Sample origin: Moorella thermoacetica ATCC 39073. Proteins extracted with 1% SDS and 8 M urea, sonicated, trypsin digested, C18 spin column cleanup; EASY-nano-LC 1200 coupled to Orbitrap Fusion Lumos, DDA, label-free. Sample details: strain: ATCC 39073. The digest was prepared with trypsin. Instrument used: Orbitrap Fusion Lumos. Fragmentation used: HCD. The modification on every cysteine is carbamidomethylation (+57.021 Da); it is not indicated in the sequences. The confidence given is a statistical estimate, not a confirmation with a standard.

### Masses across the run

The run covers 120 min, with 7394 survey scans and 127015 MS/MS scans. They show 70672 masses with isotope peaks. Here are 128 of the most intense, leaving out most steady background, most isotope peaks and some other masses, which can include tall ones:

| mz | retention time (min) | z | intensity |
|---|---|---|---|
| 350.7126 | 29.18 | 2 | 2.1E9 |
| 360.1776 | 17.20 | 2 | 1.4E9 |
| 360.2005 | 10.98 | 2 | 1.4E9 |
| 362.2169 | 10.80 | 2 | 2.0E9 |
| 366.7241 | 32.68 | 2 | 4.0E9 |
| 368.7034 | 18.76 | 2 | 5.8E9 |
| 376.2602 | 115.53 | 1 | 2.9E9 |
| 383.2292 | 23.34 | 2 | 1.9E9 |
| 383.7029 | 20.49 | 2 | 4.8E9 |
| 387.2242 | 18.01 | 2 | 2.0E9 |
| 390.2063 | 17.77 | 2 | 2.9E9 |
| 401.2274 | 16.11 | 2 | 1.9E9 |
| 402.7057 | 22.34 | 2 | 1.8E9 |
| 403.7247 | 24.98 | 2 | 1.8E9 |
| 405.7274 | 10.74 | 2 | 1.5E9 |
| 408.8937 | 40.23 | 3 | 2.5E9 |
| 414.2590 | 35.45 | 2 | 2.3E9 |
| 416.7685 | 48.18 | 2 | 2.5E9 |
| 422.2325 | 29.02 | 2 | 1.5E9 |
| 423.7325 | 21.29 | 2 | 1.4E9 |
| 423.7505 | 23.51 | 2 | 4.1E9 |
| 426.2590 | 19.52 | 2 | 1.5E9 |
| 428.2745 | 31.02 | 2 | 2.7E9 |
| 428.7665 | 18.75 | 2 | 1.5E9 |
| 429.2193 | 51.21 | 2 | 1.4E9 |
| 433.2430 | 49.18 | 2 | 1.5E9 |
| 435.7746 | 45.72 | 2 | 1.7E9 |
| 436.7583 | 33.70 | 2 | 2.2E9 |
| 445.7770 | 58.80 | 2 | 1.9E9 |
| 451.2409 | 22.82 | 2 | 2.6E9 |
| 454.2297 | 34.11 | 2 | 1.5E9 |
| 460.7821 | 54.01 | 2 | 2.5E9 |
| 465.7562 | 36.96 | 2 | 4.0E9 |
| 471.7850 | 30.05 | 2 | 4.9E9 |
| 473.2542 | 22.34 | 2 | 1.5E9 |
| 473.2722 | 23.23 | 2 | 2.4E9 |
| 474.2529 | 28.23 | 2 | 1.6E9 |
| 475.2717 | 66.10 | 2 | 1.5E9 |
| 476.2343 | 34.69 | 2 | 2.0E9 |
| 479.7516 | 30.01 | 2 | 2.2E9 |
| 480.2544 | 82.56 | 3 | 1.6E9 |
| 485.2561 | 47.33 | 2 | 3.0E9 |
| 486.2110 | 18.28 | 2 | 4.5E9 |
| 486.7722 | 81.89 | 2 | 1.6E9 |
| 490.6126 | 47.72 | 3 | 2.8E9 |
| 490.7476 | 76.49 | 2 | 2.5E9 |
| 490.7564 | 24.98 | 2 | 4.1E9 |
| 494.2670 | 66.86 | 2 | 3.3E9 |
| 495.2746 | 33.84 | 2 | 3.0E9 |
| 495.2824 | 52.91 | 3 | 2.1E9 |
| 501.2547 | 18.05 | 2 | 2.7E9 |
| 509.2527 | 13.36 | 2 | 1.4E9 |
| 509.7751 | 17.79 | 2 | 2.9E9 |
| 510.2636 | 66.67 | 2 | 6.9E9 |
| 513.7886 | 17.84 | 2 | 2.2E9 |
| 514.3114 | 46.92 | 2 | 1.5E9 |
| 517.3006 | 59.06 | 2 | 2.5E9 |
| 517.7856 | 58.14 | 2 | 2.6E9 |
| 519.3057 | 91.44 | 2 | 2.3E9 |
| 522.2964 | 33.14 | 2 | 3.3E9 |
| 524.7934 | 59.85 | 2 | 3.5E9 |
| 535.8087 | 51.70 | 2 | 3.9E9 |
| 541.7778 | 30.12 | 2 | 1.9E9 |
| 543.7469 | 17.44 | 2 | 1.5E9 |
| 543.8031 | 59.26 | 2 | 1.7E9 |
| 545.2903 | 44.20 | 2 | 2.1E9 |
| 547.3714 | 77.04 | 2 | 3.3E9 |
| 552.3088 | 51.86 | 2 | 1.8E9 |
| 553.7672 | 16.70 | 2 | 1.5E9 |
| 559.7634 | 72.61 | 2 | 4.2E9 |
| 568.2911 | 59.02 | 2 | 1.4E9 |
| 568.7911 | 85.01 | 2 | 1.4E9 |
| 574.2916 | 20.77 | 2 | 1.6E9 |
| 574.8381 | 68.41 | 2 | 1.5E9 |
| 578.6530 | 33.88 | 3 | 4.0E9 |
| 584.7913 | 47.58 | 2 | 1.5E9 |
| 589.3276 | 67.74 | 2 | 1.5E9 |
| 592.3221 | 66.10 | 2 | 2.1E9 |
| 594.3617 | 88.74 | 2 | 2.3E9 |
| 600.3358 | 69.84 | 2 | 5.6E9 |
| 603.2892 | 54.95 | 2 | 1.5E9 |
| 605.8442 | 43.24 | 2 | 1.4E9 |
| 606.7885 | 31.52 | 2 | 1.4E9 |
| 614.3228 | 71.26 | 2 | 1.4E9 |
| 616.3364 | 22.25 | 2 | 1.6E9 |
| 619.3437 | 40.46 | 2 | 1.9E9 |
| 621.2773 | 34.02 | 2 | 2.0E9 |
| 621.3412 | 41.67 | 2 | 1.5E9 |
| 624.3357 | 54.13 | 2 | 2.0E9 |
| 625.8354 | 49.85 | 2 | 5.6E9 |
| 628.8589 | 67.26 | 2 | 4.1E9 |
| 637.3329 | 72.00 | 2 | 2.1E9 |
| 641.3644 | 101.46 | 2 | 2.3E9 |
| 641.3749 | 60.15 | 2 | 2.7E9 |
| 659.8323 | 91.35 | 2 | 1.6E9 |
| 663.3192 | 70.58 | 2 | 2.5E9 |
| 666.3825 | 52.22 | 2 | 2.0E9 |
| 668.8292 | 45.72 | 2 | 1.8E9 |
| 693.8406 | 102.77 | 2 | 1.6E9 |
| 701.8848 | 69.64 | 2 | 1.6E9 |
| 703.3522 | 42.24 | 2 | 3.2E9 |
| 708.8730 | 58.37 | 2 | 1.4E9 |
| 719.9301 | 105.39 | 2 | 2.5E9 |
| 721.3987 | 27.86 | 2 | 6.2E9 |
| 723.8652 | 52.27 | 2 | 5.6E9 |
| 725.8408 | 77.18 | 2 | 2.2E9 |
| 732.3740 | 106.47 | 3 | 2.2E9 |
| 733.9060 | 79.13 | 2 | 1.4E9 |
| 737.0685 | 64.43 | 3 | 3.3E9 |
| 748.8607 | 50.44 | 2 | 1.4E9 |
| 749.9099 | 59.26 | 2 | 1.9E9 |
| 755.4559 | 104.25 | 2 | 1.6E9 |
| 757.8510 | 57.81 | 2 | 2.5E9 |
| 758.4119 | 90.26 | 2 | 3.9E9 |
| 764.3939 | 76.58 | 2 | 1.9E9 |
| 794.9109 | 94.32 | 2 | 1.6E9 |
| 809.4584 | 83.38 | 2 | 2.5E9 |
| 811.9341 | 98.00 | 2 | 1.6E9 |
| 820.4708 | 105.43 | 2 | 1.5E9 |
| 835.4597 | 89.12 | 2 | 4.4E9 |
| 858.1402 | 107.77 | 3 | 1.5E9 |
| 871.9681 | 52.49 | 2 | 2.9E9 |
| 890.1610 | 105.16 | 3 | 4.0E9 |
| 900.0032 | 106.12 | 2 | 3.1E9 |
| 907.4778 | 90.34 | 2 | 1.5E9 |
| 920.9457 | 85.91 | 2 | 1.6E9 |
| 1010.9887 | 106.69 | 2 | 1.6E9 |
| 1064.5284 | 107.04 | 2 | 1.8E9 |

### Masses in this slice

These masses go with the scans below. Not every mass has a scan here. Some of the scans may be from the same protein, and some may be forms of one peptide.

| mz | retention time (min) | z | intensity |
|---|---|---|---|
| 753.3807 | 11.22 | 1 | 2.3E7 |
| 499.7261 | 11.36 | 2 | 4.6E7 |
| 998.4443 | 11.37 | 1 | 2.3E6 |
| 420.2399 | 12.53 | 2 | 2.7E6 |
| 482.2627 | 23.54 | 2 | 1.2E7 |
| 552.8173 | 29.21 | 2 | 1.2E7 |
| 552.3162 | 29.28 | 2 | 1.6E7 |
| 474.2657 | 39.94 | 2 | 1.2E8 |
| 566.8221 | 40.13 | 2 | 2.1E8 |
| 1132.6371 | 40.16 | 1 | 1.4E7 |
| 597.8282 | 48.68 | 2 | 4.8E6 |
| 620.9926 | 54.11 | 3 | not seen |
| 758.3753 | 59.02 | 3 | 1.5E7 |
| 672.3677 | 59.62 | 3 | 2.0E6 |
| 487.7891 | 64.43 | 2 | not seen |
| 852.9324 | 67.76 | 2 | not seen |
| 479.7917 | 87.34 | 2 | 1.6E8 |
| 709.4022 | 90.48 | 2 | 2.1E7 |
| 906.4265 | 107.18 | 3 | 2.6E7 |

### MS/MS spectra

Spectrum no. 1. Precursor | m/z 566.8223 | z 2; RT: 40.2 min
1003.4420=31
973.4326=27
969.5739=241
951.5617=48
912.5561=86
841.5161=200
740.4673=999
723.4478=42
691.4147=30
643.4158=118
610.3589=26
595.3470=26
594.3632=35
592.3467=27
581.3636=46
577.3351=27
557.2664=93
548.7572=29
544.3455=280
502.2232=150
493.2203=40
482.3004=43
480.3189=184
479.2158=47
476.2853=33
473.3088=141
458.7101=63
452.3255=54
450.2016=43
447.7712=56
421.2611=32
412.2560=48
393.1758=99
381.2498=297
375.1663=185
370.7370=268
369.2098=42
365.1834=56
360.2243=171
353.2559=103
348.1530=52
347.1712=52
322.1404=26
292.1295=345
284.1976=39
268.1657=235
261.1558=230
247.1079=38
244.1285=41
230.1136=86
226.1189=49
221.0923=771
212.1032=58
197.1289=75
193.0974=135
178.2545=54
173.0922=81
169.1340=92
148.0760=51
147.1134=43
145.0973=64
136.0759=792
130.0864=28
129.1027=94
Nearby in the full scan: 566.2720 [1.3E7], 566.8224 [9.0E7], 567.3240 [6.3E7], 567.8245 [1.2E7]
Marked peaks: 147.1134 [y1 +K], 261.1558 [y2 +N], 360.2243 [y3 +V], 473.3088 [y4 +L], 544.3455 [y5 +A], 643.4158 [y6 +V], 740.4673 [y7 +P], 370.7370 [y7^2+], 841.5161 [y8 +T], 421.2611 [y8^2+], 912.5561 [y9 +A], 969.5739 [y10 +G], 221.0923 [b2 +YG], 292.1295 [b3 +A], 393.1758 [b4 +T], 129.1027 [y1-18], 130.0864 [y1-17], 244.1285 [y2-17], 723.4478 [y7-17], 412.2560 [y8-18^2+], 447.7712 [y9-18^2+], 951.5617 [y10-18], 476.2853 [y10-18^2+], 375.1663 [b4-18], 193.0974 [a2], 365.1834 [a4], 145.0973 [internal AT-28], 169.1340 [internal PV-28], 173.0922 [internal AT], 197.1289 [internal PV], 212.1032 [internal GAT-18], 230.1136 [internal GAT], 268.1657 [internal PVA], 284.1976 [internal VAL], 381.2498 [internal PVAL], 480.3189 [internal PVALV], 594.3632 [internal PVALVN], 136.0759 [immonium Y]
Match: YGATPVALVNK, probability 0.99

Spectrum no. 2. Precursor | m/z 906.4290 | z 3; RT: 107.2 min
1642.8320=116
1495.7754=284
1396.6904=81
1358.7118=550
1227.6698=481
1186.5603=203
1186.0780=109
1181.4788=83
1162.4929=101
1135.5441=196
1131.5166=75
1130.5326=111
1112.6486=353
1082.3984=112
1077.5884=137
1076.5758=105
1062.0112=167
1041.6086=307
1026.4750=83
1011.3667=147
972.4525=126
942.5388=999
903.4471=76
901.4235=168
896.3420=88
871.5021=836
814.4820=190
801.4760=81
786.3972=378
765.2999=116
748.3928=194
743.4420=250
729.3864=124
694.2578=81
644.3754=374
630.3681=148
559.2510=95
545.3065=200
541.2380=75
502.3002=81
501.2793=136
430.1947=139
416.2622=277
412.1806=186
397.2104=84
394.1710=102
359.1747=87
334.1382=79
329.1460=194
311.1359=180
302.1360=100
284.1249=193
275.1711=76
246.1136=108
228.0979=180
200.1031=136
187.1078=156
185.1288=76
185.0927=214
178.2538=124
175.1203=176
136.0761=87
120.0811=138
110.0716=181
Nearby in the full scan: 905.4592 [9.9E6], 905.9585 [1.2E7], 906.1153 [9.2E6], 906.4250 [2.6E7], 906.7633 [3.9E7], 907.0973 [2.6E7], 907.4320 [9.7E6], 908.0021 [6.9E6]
Marked peaks: 175.1203 [y1 +R], 416.2622 [y4 +AGL], 545.3065 [y5 +E], 644.3754 [y6 +V], 743.4420 [y7 +V], 814.4820 [y8 +A], 871.5021 [y9 +G], 942.5388 [y10 +A], 1041.6086 [y11 +V], 1112.6486 [y12 +A], 1227.6698 [y13 +D], 1358.7118 [y14 +M], 1495.7754 [y15 +H], 748.3928 [y15^2+], 1642.8320 [y16 +F], 903.4471 [y17^2+ +Y], 1062.0112 [y20^2+ +ADM], 1135.5441 [y21^2+ +F], 1186.0780 [y22^2+ +T], 228.0979 [b3-18], 329.1460 [b4-18], 430.1947 [b5-18], 200.1031 [internal AGA], 334.1382 [internal FAD], 110.0716 [immonium H], 120.0811 [immonium F], 136.0761 [immonium Y]
Match: SGTTTFADMYFHMDAVAGAVVEAGLR, probability 0.99
Probably mixed in: DVSLSTMFEAVGAVQAGK/2 at m/z 905.45, with 275.1711 [y3], 302.1360 [b3], 502.3002 [y5], 1076.5758 [y11]

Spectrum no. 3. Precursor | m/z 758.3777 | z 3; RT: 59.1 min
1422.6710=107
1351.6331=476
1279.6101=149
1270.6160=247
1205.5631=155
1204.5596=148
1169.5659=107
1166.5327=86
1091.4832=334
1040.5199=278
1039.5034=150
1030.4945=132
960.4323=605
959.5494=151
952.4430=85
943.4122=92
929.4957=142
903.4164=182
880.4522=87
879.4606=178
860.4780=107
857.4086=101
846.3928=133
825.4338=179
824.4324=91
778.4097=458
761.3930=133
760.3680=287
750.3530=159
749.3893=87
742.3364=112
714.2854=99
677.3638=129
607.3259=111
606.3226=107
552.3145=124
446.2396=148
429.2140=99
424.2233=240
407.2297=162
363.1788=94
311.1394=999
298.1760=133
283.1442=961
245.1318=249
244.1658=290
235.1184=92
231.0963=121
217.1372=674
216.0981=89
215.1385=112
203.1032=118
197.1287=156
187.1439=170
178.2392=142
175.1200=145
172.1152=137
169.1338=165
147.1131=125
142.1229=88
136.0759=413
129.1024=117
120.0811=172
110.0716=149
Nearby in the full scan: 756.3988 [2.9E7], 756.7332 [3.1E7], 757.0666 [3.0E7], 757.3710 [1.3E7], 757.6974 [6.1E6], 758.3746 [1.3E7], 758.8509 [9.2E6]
Marked peaks: 175.1200 [y1 +R], 552.3145 [y4 +YLT], 778.4097 [y6 +PE], 879.4606 [y7 +T], 1039.5034 [y8 +C], 1351.6331 [y11 +PNT], 1422.6710 [y12 +A], 857.4086 [y15^2+ +GPH], 215.1385 [b2 +IT], 761.3930 [y6-17], 197.1287 [b2-18], 298.1760 [b3-18], 429.2140 [b4-18], 187.1439 [a2], 363.1788 [internal GPHA], 110.0716 [immonium H], 136.0759 [immonium Y]
Match: ITTMLGPHAPNTCTPEYLTR, probability 0.90
Probably mixed in: YFLMGGSPTDNNAK/2 at m/z 757.85, with 147.1131 [y1], 311.1394 [b2], 424.2233 [b3], 446.2396 [y4], 846.3928 [y8], 903.4164 [y9], 1091.4832 [y11], 1204.5596 [y12]

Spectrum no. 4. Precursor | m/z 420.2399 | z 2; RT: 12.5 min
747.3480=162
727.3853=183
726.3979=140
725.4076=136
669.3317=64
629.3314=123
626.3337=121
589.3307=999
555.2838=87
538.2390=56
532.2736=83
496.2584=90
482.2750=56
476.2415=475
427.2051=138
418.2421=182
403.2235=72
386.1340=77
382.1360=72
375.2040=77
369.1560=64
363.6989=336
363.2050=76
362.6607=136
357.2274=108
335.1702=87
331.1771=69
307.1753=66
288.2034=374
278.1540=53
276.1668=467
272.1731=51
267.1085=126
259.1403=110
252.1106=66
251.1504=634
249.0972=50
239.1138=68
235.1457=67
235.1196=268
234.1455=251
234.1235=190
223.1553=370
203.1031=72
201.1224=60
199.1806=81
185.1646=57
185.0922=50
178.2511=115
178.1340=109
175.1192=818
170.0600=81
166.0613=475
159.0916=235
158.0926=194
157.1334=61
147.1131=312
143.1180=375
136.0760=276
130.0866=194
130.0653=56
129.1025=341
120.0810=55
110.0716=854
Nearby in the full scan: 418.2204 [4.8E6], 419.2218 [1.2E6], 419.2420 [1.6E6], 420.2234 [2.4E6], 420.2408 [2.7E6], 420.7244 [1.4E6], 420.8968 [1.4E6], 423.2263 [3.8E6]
Marked peaks: 175.1192 [y1 +R], 276.1668 [y2 +T], 476.2415 [y4 +AE], 589.3307 [y5 +L], 363.6989 [y6^2+ +H], 251.1504 [b2 +IH], 158.0926 [y1-17], 259.1403 [y2-17], 223.1553 [a2], 110.0716 [immonium H]
Match: IHLAETR, probability 0.99

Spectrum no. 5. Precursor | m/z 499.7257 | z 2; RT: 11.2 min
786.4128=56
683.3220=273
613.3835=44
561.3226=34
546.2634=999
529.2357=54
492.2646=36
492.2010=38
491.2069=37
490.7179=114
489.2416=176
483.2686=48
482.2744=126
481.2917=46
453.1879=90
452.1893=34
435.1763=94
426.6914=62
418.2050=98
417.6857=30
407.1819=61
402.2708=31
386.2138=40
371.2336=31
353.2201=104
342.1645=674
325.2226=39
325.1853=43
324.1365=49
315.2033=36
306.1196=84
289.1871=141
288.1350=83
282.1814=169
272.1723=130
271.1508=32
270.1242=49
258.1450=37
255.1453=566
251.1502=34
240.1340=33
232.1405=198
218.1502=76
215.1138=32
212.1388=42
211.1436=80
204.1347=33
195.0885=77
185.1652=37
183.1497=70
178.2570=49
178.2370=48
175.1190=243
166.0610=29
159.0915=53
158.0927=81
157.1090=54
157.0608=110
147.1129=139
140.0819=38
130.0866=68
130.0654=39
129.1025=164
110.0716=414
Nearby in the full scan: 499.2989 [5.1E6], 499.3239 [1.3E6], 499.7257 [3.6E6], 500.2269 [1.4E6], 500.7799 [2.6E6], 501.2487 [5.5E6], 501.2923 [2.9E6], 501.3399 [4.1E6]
Marked peaks: 175.1190 [y1 +R], 232.1405 [y2 +G], 418.2050 [y4 +GE], 489.2416 [y5 +A], 546.2634 [y6 +G], 683.3220 [y7 +H], 342.1645 [y7^2+], 453.1879 [b3 +EWH], 157.1090 [y1-18], 158.0927 [y1-17], 215.1138 [y2-17], 529.2357 [y6-17], 426.6914 [y8-17^2+], 435.1763 [b3-18], 492.2010 [b4-18], 288.1350 [a2], 490.7179 [precursor-18^2+], 195.0885 [internal HG], 110.0716 [immonium H], 159.0915 [immonium W]
Match: EWHGAGEGR, probability 0.99

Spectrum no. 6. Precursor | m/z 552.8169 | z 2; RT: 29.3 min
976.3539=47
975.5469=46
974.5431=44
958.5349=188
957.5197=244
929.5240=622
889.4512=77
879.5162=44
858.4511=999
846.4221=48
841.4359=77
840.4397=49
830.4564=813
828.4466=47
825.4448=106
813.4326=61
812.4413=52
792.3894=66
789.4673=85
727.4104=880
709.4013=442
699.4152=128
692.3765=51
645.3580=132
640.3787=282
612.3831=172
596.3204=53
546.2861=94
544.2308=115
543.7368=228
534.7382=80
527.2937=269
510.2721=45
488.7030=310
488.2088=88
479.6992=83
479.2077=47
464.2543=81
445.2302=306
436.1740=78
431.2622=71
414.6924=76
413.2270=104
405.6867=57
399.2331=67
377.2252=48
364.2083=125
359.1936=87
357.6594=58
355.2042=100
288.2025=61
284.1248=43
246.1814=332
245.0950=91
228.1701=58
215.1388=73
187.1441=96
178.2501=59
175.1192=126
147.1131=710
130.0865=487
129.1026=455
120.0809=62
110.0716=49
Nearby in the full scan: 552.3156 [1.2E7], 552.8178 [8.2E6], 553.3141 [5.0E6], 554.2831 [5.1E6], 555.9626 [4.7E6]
Marked peaks: 147.1131 [y1 +K], 246.1814 [y2 +V], 377.2252 [y3 +M], 464.2543 [y4 +S], 399.2331 [b3 +RLE], 527.2937 [b5 +AG], 640.3787 [b6 +I], 727.4104 [b7 +S], 364.2083 [b7^2+], 858.4511 [b8 +M], 957.5197 [b9 +V], 129.1026 [y1-18], 130.0865 [y1-17], 228.1701 [y2-18], 510.2721 [b5-17], 709.4013 [b7-18], 355.2042 [b7-18^2+], 840.4397 [b8-18], 612.3831 [a6], 699.4152 [a7], 830.4564 [a8], 929.5240 [a9], 841.4359 [b8-18 isotope]
Match: RLEAGISMVK isolated at M+1, probability 0.99

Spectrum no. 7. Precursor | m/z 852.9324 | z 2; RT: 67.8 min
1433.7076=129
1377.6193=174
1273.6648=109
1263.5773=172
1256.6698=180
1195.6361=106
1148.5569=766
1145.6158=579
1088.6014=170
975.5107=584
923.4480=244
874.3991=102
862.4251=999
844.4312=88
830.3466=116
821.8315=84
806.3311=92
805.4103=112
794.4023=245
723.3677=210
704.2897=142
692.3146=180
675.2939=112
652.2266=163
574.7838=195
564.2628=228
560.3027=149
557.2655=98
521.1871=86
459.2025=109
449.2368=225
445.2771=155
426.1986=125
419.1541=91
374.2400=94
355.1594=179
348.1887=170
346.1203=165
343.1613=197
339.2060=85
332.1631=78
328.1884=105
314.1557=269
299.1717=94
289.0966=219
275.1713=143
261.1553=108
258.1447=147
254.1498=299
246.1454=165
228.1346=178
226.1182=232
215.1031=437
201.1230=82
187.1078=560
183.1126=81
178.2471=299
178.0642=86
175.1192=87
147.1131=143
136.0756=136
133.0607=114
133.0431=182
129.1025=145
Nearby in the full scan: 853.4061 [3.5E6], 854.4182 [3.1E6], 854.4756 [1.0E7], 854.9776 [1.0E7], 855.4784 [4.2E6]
Marked peaks: 147.1131 [y1 +K], 261.1553 [y2 +N], 348.1887 [y3 +S], 449.2368 [y4 +T], 564.2628 [y5 +D], 692.3146 [y6 +Q], 805.4103 [y7 +L], 862.4251 [y8 +G], 975.5107 [y9 +I], 1088.6014 [y10 +L], 1145.6158 [y11 +G], 1273.6648 [y12 +Q], 1433.7076 [y13 +C], 129.1025 [y1-18], 675.2939 [y6-17], 254.1498 [b3-18], 844.4312 [precursor-17^2+], 299.1717 [internal QGL], 346.1203 [internal CQG], 459.2025 [internal LCQG], 133.0431 [immonium C(cam)]
Match: ASLCQGLIGLQDTSNK, probability 0.99
Probably mixed in: DVINDPQEAYDAVQK/2 at m/z 852.91, with 215.1031 [b2], 275.1713 [y2], 328.1884 [b3], 374.2400 [y3], 445.2771 [y4], 560.3027 [y5], 723.3677 [y6], 794.4023 [y7], 923.4480 [y8], 1148.5569 [y10]

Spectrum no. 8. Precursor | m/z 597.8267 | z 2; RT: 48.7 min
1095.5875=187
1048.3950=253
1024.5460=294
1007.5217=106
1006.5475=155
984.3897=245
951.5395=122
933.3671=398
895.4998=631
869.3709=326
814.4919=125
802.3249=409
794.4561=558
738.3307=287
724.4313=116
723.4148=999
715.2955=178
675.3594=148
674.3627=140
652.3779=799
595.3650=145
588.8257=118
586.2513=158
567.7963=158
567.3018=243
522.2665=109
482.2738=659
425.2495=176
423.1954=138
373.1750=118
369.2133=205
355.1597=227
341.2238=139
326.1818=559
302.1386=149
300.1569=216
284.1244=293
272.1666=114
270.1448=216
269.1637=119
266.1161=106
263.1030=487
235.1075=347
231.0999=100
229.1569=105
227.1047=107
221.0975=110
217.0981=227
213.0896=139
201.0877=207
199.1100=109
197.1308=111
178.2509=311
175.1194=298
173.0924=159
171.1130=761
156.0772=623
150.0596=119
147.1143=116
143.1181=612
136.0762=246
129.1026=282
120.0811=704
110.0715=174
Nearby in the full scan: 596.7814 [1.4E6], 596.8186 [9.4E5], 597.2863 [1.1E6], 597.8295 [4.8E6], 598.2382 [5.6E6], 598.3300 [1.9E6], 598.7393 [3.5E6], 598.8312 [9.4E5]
Marked peaks: 156.0772 [y1 +H], 269.1637 [y2 +L], 326.1818 [y3 +G], 425.2495 [y4 +V], 482.2738 [y5 +G], 595.3650 [y6 +L], 652.3779 [y7 +G], 723.4148 [y8 +A], 794.4561 [y9 +A], 895.4998 [y10 +T], 1024.5460 [y11 +E], 1095.5875 [y12 +A], 171.1130 [b2 +VA], 300.1569 [b3 +E], 1006.5475 [y11-18], 143.1181 [a2], 588.8257 [precursor-18^2+], 173.0924 [internal TA], 201.0877 [internal AE], 213.0896 [internal ET-18], 231.0999 [internal ET], 373.1750 [internal AETA], 110.0715 [immonium H]
Match: VAETAAGLGVGLH, probability 0.99

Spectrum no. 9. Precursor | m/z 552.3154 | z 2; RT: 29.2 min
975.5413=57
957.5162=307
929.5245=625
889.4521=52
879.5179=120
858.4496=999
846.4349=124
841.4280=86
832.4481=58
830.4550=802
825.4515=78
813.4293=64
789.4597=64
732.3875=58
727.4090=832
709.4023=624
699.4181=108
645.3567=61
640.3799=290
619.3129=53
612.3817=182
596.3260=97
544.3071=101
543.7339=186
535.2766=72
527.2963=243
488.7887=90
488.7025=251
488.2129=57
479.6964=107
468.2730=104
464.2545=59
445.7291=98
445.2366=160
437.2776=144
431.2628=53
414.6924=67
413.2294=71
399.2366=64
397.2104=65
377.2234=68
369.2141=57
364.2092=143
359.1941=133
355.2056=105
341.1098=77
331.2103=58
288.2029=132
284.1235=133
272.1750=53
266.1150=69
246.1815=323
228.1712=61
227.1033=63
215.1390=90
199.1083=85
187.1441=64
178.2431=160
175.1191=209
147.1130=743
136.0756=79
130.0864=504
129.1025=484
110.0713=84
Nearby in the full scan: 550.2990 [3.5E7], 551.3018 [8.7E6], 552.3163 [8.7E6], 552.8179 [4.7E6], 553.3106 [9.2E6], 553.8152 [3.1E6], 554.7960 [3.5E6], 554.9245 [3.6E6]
Marked peaks: 147.1130 [y1 +K], 246.1815 [y2 +V], 377.2234 [y3 +M], 464.2545 [y4 +S], 399.2366 [b3 +RLE], 527.2963 [b5 +AG], 640.3799 [b6 +I], 727.4090 [b7 +S], 364.2092 [b7^2+], 858.4496 [b8 +M], 957.5162 [b9 +V], 129.1025 [y1-18], 130.0864 [y1-17], 228.1712 [y2-18], 929.5245 [y9-18], 709.4023 [b7-18], 355.2056 [b7-18^2+], 841.4280 [b8-17], 612.3817 [a6], 699.4181 [a7], 830.4550 [a8]
Match: RLEAGISMVK, probability 0.99

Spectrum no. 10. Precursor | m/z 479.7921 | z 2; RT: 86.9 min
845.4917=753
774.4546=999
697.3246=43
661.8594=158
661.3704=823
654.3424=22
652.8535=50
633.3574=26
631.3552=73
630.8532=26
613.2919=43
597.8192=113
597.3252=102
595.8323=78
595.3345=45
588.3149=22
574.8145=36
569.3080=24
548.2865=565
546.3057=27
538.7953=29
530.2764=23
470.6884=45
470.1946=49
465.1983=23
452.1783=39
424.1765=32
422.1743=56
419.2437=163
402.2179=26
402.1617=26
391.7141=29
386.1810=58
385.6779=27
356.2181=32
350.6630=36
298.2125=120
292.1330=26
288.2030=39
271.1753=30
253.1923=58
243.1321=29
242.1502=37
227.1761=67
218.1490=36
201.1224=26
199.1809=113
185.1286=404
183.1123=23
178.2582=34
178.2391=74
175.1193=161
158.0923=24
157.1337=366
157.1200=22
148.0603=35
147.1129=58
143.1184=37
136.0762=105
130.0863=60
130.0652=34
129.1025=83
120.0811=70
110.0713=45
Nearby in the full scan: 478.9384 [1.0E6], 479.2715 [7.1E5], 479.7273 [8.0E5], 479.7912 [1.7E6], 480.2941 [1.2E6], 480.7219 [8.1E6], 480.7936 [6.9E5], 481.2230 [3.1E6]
Marked peaks: 175.1193 [y1 +R], 288.2030 [y2 +I], 419.2437 [y3 +M], 548.2865 [y4 +E], 661.3704 [y5 +L], 774.4546 [y6 +L], 845.4917 [y7 +A], 185.1286 [b2 +IA], 298.2125 [b3 +L], 158.0923 [y1-17], 271.1753 [y2-17], 402.2179 [y3-17], 530.2764 [y4-18], 157.1337 [a2], 199.1809 [internal LL-28], 227.1761 [internal LL], 243.1321 [internal LE], 356.2181 [internal LLE]
Match: IALLEMIR, probability 0.50 / LALLEMIR, probability 0.50
Leucine and isoleucine cannot be told apart here.

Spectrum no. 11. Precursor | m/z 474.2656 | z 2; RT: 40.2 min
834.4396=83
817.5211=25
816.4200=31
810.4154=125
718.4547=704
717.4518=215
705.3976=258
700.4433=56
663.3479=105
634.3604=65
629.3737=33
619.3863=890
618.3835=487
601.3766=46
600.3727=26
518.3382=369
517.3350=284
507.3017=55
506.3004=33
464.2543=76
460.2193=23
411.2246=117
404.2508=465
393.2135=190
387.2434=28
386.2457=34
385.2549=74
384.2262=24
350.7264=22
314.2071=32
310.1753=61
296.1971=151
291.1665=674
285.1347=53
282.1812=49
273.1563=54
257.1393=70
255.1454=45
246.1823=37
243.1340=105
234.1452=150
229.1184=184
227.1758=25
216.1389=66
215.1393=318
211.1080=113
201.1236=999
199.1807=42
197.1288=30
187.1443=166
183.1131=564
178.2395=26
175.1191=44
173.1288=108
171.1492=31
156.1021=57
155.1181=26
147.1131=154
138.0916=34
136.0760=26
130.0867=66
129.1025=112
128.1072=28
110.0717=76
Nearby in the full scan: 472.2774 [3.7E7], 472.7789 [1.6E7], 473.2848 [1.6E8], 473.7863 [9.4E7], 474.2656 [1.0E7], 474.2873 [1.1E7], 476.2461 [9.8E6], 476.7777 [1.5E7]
Against scan 9, this peptide measures about 156.10 Da lighter. The peaks in common include scan 9's y1, y2 and y4. Moved by the same mass: that scan's b3 to 243.1340 (b2 here).
Marked peaks: 147.1131 [y1 +K], 246.1823 [y2 +V], 464.2543 [y4 +SM], 634.3604 [y6 +GI], 705.3976 [y7 +A], 834.4396 [y8 +E], 243.1340 [b2 +LE], 129.1025 [y1-18], 130.0867 [y1-17], 215.1393 [a2]
Match: LEAGISMVK, probability 0.90
Probably mixed in: EVVTLIGSK/2 at m/z 473.28, with 229.1184 [b2], 234.1452 [y2], 291.1665 [y3], 404.2508 [y4], 517.3350 [y5], 618.3835 [y6], 717.4518 [y7]

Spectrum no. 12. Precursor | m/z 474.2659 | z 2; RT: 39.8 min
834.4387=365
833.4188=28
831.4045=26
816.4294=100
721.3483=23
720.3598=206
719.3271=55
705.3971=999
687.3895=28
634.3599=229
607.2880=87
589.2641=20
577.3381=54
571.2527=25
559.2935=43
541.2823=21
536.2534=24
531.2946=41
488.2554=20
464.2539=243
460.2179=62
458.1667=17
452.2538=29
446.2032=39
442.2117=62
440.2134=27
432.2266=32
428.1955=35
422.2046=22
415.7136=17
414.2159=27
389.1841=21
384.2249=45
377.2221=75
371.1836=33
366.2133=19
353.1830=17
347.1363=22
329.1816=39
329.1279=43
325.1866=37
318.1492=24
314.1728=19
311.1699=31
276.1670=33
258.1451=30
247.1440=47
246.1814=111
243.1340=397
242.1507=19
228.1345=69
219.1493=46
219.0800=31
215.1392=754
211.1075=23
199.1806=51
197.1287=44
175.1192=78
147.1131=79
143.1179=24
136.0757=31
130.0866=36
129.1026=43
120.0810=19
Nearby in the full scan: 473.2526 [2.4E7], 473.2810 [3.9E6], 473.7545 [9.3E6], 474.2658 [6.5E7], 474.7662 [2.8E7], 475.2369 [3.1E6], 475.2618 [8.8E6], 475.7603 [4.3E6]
Same precursor as scan 11 and at about the same time. Recurring here: that scan's b2, y1, y2, y4, y6, y7 and y8.
Marked peaks: 147.1131 [y1 +K], 246.1814 [y2 +V], 377.2221 [y3 +M], 464.2539 [y4 +S], 577.3381 [y5 +I], 634.3599 [y6 +G], 705.3971 [y7 +A], 834.4387 [y8 +E], 243.1340 [b2 +LE], 314.1728 [b3 +A], 129.1026 [y1-18], 130.0866 [y1-17], 687.3895 [y7-18], 816.4294 [y8-18], 353.1830 [b4-18], 215.1392 [a2], 219.0800 [internal SM], 242.1507 [internal AGI], 258.1451 [internal GIS], 318.1492 [internal SMV], 329.1816 [internal AGIS], 389.1841 [internal GISM]
Match: LEAGISMVK, probability 0.99

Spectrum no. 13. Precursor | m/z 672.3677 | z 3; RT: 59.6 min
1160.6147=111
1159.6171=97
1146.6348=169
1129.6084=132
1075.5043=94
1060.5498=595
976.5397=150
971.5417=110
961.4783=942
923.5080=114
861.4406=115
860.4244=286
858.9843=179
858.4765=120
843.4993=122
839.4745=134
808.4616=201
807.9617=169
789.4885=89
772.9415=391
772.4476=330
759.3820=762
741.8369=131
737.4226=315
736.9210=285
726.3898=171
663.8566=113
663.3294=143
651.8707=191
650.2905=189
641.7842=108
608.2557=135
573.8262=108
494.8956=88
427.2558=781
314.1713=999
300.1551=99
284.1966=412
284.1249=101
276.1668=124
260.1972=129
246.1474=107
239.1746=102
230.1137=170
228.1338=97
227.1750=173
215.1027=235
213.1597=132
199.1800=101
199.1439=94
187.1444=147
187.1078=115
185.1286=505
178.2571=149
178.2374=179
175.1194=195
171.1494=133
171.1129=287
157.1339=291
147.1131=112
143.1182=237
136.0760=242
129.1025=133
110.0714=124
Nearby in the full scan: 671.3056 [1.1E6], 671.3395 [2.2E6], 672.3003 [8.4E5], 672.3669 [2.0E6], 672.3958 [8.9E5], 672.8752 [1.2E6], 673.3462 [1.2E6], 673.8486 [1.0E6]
Compared with scan 8, this peptide measures about 820.44 Da heavier. Recurring here: that scan's b2 and b3. Moved by the same mass: scan 8's y1 to 976.5397 (y8 here), y3 to 1146.6348 (y10 here).
Marked peaks: 175.1194 [y1 +R], 276.1668 [y2 +T], 726.3898 [y6], 839.4745 [y7 +I], 976.5397 [y8 +H], 1146.6348 [y10 +GL], 573.8262 [y10^2+], 651.8707 [y12^2+ +GV], 736.9210 [y14^2+ +GL], 772.4476 [y15^2+ +A], 807.9617 [y16^2+ +A], 858.4765 [y17^2+ +T], 171.1129 [b2 +VA], 300.1551 [b3 +E], 230.1137 [y4-17^2+], 1129.6084 [y10-17], 143.1182 [a2], 228.1338 [internal GLG], 314.1713 [internal LAE], 110.0714 [immonium H], 737.4226 [y14^2+ isotope], 808.4616 [y16^2+ isotope], 858.9843 [y17^2+ isotope]
Match: VAETAAGLGVGLHIHLAETR, probability 0.90

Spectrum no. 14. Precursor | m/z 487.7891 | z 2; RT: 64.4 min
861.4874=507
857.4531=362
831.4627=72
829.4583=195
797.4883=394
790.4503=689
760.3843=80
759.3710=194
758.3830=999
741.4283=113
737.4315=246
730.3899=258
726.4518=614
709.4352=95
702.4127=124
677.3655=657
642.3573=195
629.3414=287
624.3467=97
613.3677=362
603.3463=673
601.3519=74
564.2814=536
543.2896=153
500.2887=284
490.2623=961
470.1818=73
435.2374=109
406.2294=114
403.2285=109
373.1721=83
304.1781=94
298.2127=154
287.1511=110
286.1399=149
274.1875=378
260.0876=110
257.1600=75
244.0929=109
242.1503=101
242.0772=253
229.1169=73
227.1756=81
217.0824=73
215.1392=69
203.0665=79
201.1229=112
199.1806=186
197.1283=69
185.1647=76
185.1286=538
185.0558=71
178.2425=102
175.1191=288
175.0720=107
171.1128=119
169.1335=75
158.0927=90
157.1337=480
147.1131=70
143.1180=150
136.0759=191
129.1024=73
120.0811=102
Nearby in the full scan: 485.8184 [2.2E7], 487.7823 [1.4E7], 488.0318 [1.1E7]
Marked peaks: 175.1191 [y1 +R], 435.2374 [y3 +M[Oxidation]I], 564.2814 [y4 +E], 677.3655 [y5 +L], 790.4503 [y6 +L], 861.4874 [y7 +A], 185.1286 [b2 +IA], 298.2127 [b3 +L], 158.0927 [y1-17], 613.3677 [y5-64], 726.4518 [y6-64], 797.4883 [y7-64], 157.1337 [a2]
Match: IALLEM[Oxidation]IR, probability 0.50 / LALLEM[Oxidation]IR, probability 0.50
Leucine and isoleucine cannot be told apart here.
Probably mixed in: FRPVEEVISEVR/3 at m/z 487.27, with 274.1875 [y2], 304.1781 [b2], 403.2285 [y3], 490.2623 [y4], 603.3463 [y5], 629.3414 [b5], 702.4127 [y6], 758.3830 [b6], 831.4627 [y7], 857.4531 [b7]

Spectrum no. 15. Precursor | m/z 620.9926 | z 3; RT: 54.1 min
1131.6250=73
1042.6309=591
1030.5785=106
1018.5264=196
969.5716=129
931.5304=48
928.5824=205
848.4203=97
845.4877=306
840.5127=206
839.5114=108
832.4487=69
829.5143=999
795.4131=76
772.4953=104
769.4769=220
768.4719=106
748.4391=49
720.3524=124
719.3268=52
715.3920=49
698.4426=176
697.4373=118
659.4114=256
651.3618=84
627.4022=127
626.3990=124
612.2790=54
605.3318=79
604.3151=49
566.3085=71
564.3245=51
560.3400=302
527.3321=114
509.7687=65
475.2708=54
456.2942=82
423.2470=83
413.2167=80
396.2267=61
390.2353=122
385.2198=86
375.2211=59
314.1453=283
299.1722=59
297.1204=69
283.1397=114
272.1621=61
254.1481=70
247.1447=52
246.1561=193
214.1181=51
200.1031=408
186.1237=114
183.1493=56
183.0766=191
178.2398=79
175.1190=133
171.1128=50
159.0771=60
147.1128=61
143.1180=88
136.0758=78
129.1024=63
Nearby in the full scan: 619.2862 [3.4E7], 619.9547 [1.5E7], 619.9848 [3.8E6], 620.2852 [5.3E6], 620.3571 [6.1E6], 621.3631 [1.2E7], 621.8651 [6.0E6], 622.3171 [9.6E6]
Against scan 7, this peptide measures about 156.11 Da heavier. Moved by the same mass: scan 7's y4 to 605.3318 (y5 here), y5 to 720.3524 (y6 here), y6 to 848.4203 (y7 here), y8 to 1018.5264 (y9 here), y9 to 1131.6250 (y10 here).
Marked peaks: 175.1190 [y1 +R], 605.3318 [y5], 720.3524 [y6 +D], 848.4203 [y7 +Q], 1018.5264 [y9 +GL], 509.7687 [y9^2+], 1131.6250 [y10 +I], 566.3085 [y10^2+], 651.3618 [y12^2+ +GL], 715.3920 [y13^2+ +Q], 795.4131 [y14^2+ +C], 159.0771 [b2 +AS], 272.1621 [b3 +L], 254.1481 [b3-18]
Match: ASLCQGLIGLQDTSNKR, probability 0.90
Probably mixed in: TGLEAAAVAPLAR/2 at m/z 620.36, with 246.1561 [y2], 456.2942 [y4], 527.3321 [y5], 626.3990 [y6], 697.4373 [y7], 768.4719 [y8], 839.5114 [y9]

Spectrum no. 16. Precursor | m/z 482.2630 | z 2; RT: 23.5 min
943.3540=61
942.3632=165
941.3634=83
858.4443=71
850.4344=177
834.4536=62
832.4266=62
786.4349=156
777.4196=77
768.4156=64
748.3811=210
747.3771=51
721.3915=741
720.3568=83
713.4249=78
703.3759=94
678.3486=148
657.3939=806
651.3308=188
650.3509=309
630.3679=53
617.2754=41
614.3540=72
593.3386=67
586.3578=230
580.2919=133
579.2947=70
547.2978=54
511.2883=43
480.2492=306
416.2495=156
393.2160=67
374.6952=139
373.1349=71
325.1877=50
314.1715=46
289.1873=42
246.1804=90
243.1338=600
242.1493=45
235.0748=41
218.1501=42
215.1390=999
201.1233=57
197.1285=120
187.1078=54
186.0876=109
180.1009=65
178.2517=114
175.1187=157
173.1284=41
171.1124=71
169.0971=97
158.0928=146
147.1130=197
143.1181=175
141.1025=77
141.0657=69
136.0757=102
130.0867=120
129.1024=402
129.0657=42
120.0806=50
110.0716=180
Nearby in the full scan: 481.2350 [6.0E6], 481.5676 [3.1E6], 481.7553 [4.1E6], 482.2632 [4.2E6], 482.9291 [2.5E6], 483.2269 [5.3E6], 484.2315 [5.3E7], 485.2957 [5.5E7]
Against scan 12, the neutral mass is about 15.99 Da heavier. The peaks in common include scan 12's b2, b3, y1 and y2. Moved by the same mass: scan 12's y3 to 393.2160, y4 to 480.2492, y5 to 593.3386, y6 to 650.3509, y7 to 721.3915.
Marked peaks: 147.1130 [y1 +K], 246.1804 [y2 +V], 393.2160 [y3 +M[Oxidation]], 480.2492 [y4 +S], 593.3386 [y5 +I], 650.3509 [y6 +G], 721.3915 [y7 +A], 850.4344 [y8 +E], 243.1338 [b2 +LE], 314.1715 [b3 +A], 129.1024 [y1-18], 130.0867 [y1-17], 416.2495 [y4-64], 586.3578 [y6-64], 657.3939 [y7-64], 703.3759 [y7-18], 786.4349 [y8-64], 832.4266 [y8-18], 215.1390 [a2], 129.0657 [internal AG], 143.1181 [internal GI-28], 171.1124 [internal GI], 173.1284 [internal IS-28], 201.1233 [internal IS], 235.0748 [internal SM[Oxidation]], 242.1493 [internal AGI]
Match: LEAGISM[Oxidation]VK, probability 0.99

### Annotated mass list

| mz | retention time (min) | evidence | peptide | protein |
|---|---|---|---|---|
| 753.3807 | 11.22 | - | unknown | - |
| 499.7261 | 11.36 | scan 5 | EWHGAGEGR | mtaD |
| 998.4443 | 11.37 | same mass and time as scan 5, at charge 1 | EWHGAGEGR | mtaD |
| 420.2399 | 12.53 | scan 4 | IHLAETR | mtaD |
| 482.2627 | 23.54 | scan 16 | LEAGISM[Oxidation]VK | mtaD |
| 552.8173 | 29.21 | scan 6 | RLEAGISMVK isolated at M+1 | mtaD |
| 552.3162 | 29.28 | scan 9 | RLEAGISMVK | mtaD |
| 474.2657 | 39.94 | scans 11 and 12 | LEAGISMVK | mtaD |
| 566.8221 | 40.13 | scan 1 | YGATPVALVNK | mtaD |
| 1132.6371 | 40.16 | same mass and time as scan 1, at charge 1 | YGATPVALVNK | mtaD |
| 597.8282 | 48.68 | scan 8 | VAETAAGLGVGLH | mtaD |
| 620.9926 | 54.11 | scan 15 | ASLCQGLIGLQDTSNKR | mtaD |
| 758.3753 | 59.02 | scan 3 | ITTMLGPHAPNTCTPEYLTR | mtaD |
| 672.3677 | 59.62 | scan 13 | VAETAAGLGVGLHIHLAETR | mtaD |
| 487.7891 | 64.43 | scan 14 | IALLEM[Oxidation]IR (I or L uncertain) | mtaD |
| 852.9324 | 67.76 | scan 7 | ASLCQGLIGLQDTSNK | mtaD |
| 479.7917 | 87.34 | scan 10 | IALLEMIR (I or L uncertain) | mtaD |
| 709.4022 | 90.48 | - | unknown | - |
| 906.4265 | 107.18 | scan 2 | SGTTTFADMYFHMDAVAGAVVEAGLR | mtaD |

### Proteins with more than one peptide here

- Scans 1, 2, 3, 4, 5, 6, 7, 8, 9, 10, 11, 12, 13, 14, 15 and 16: 12 peptides of 5-methylthioadenosine/S-adenosylhomocysteine deaminase (mtaD, Q2RJW1). These scans cover residues 108-216 and 226-236 of its 428 residues.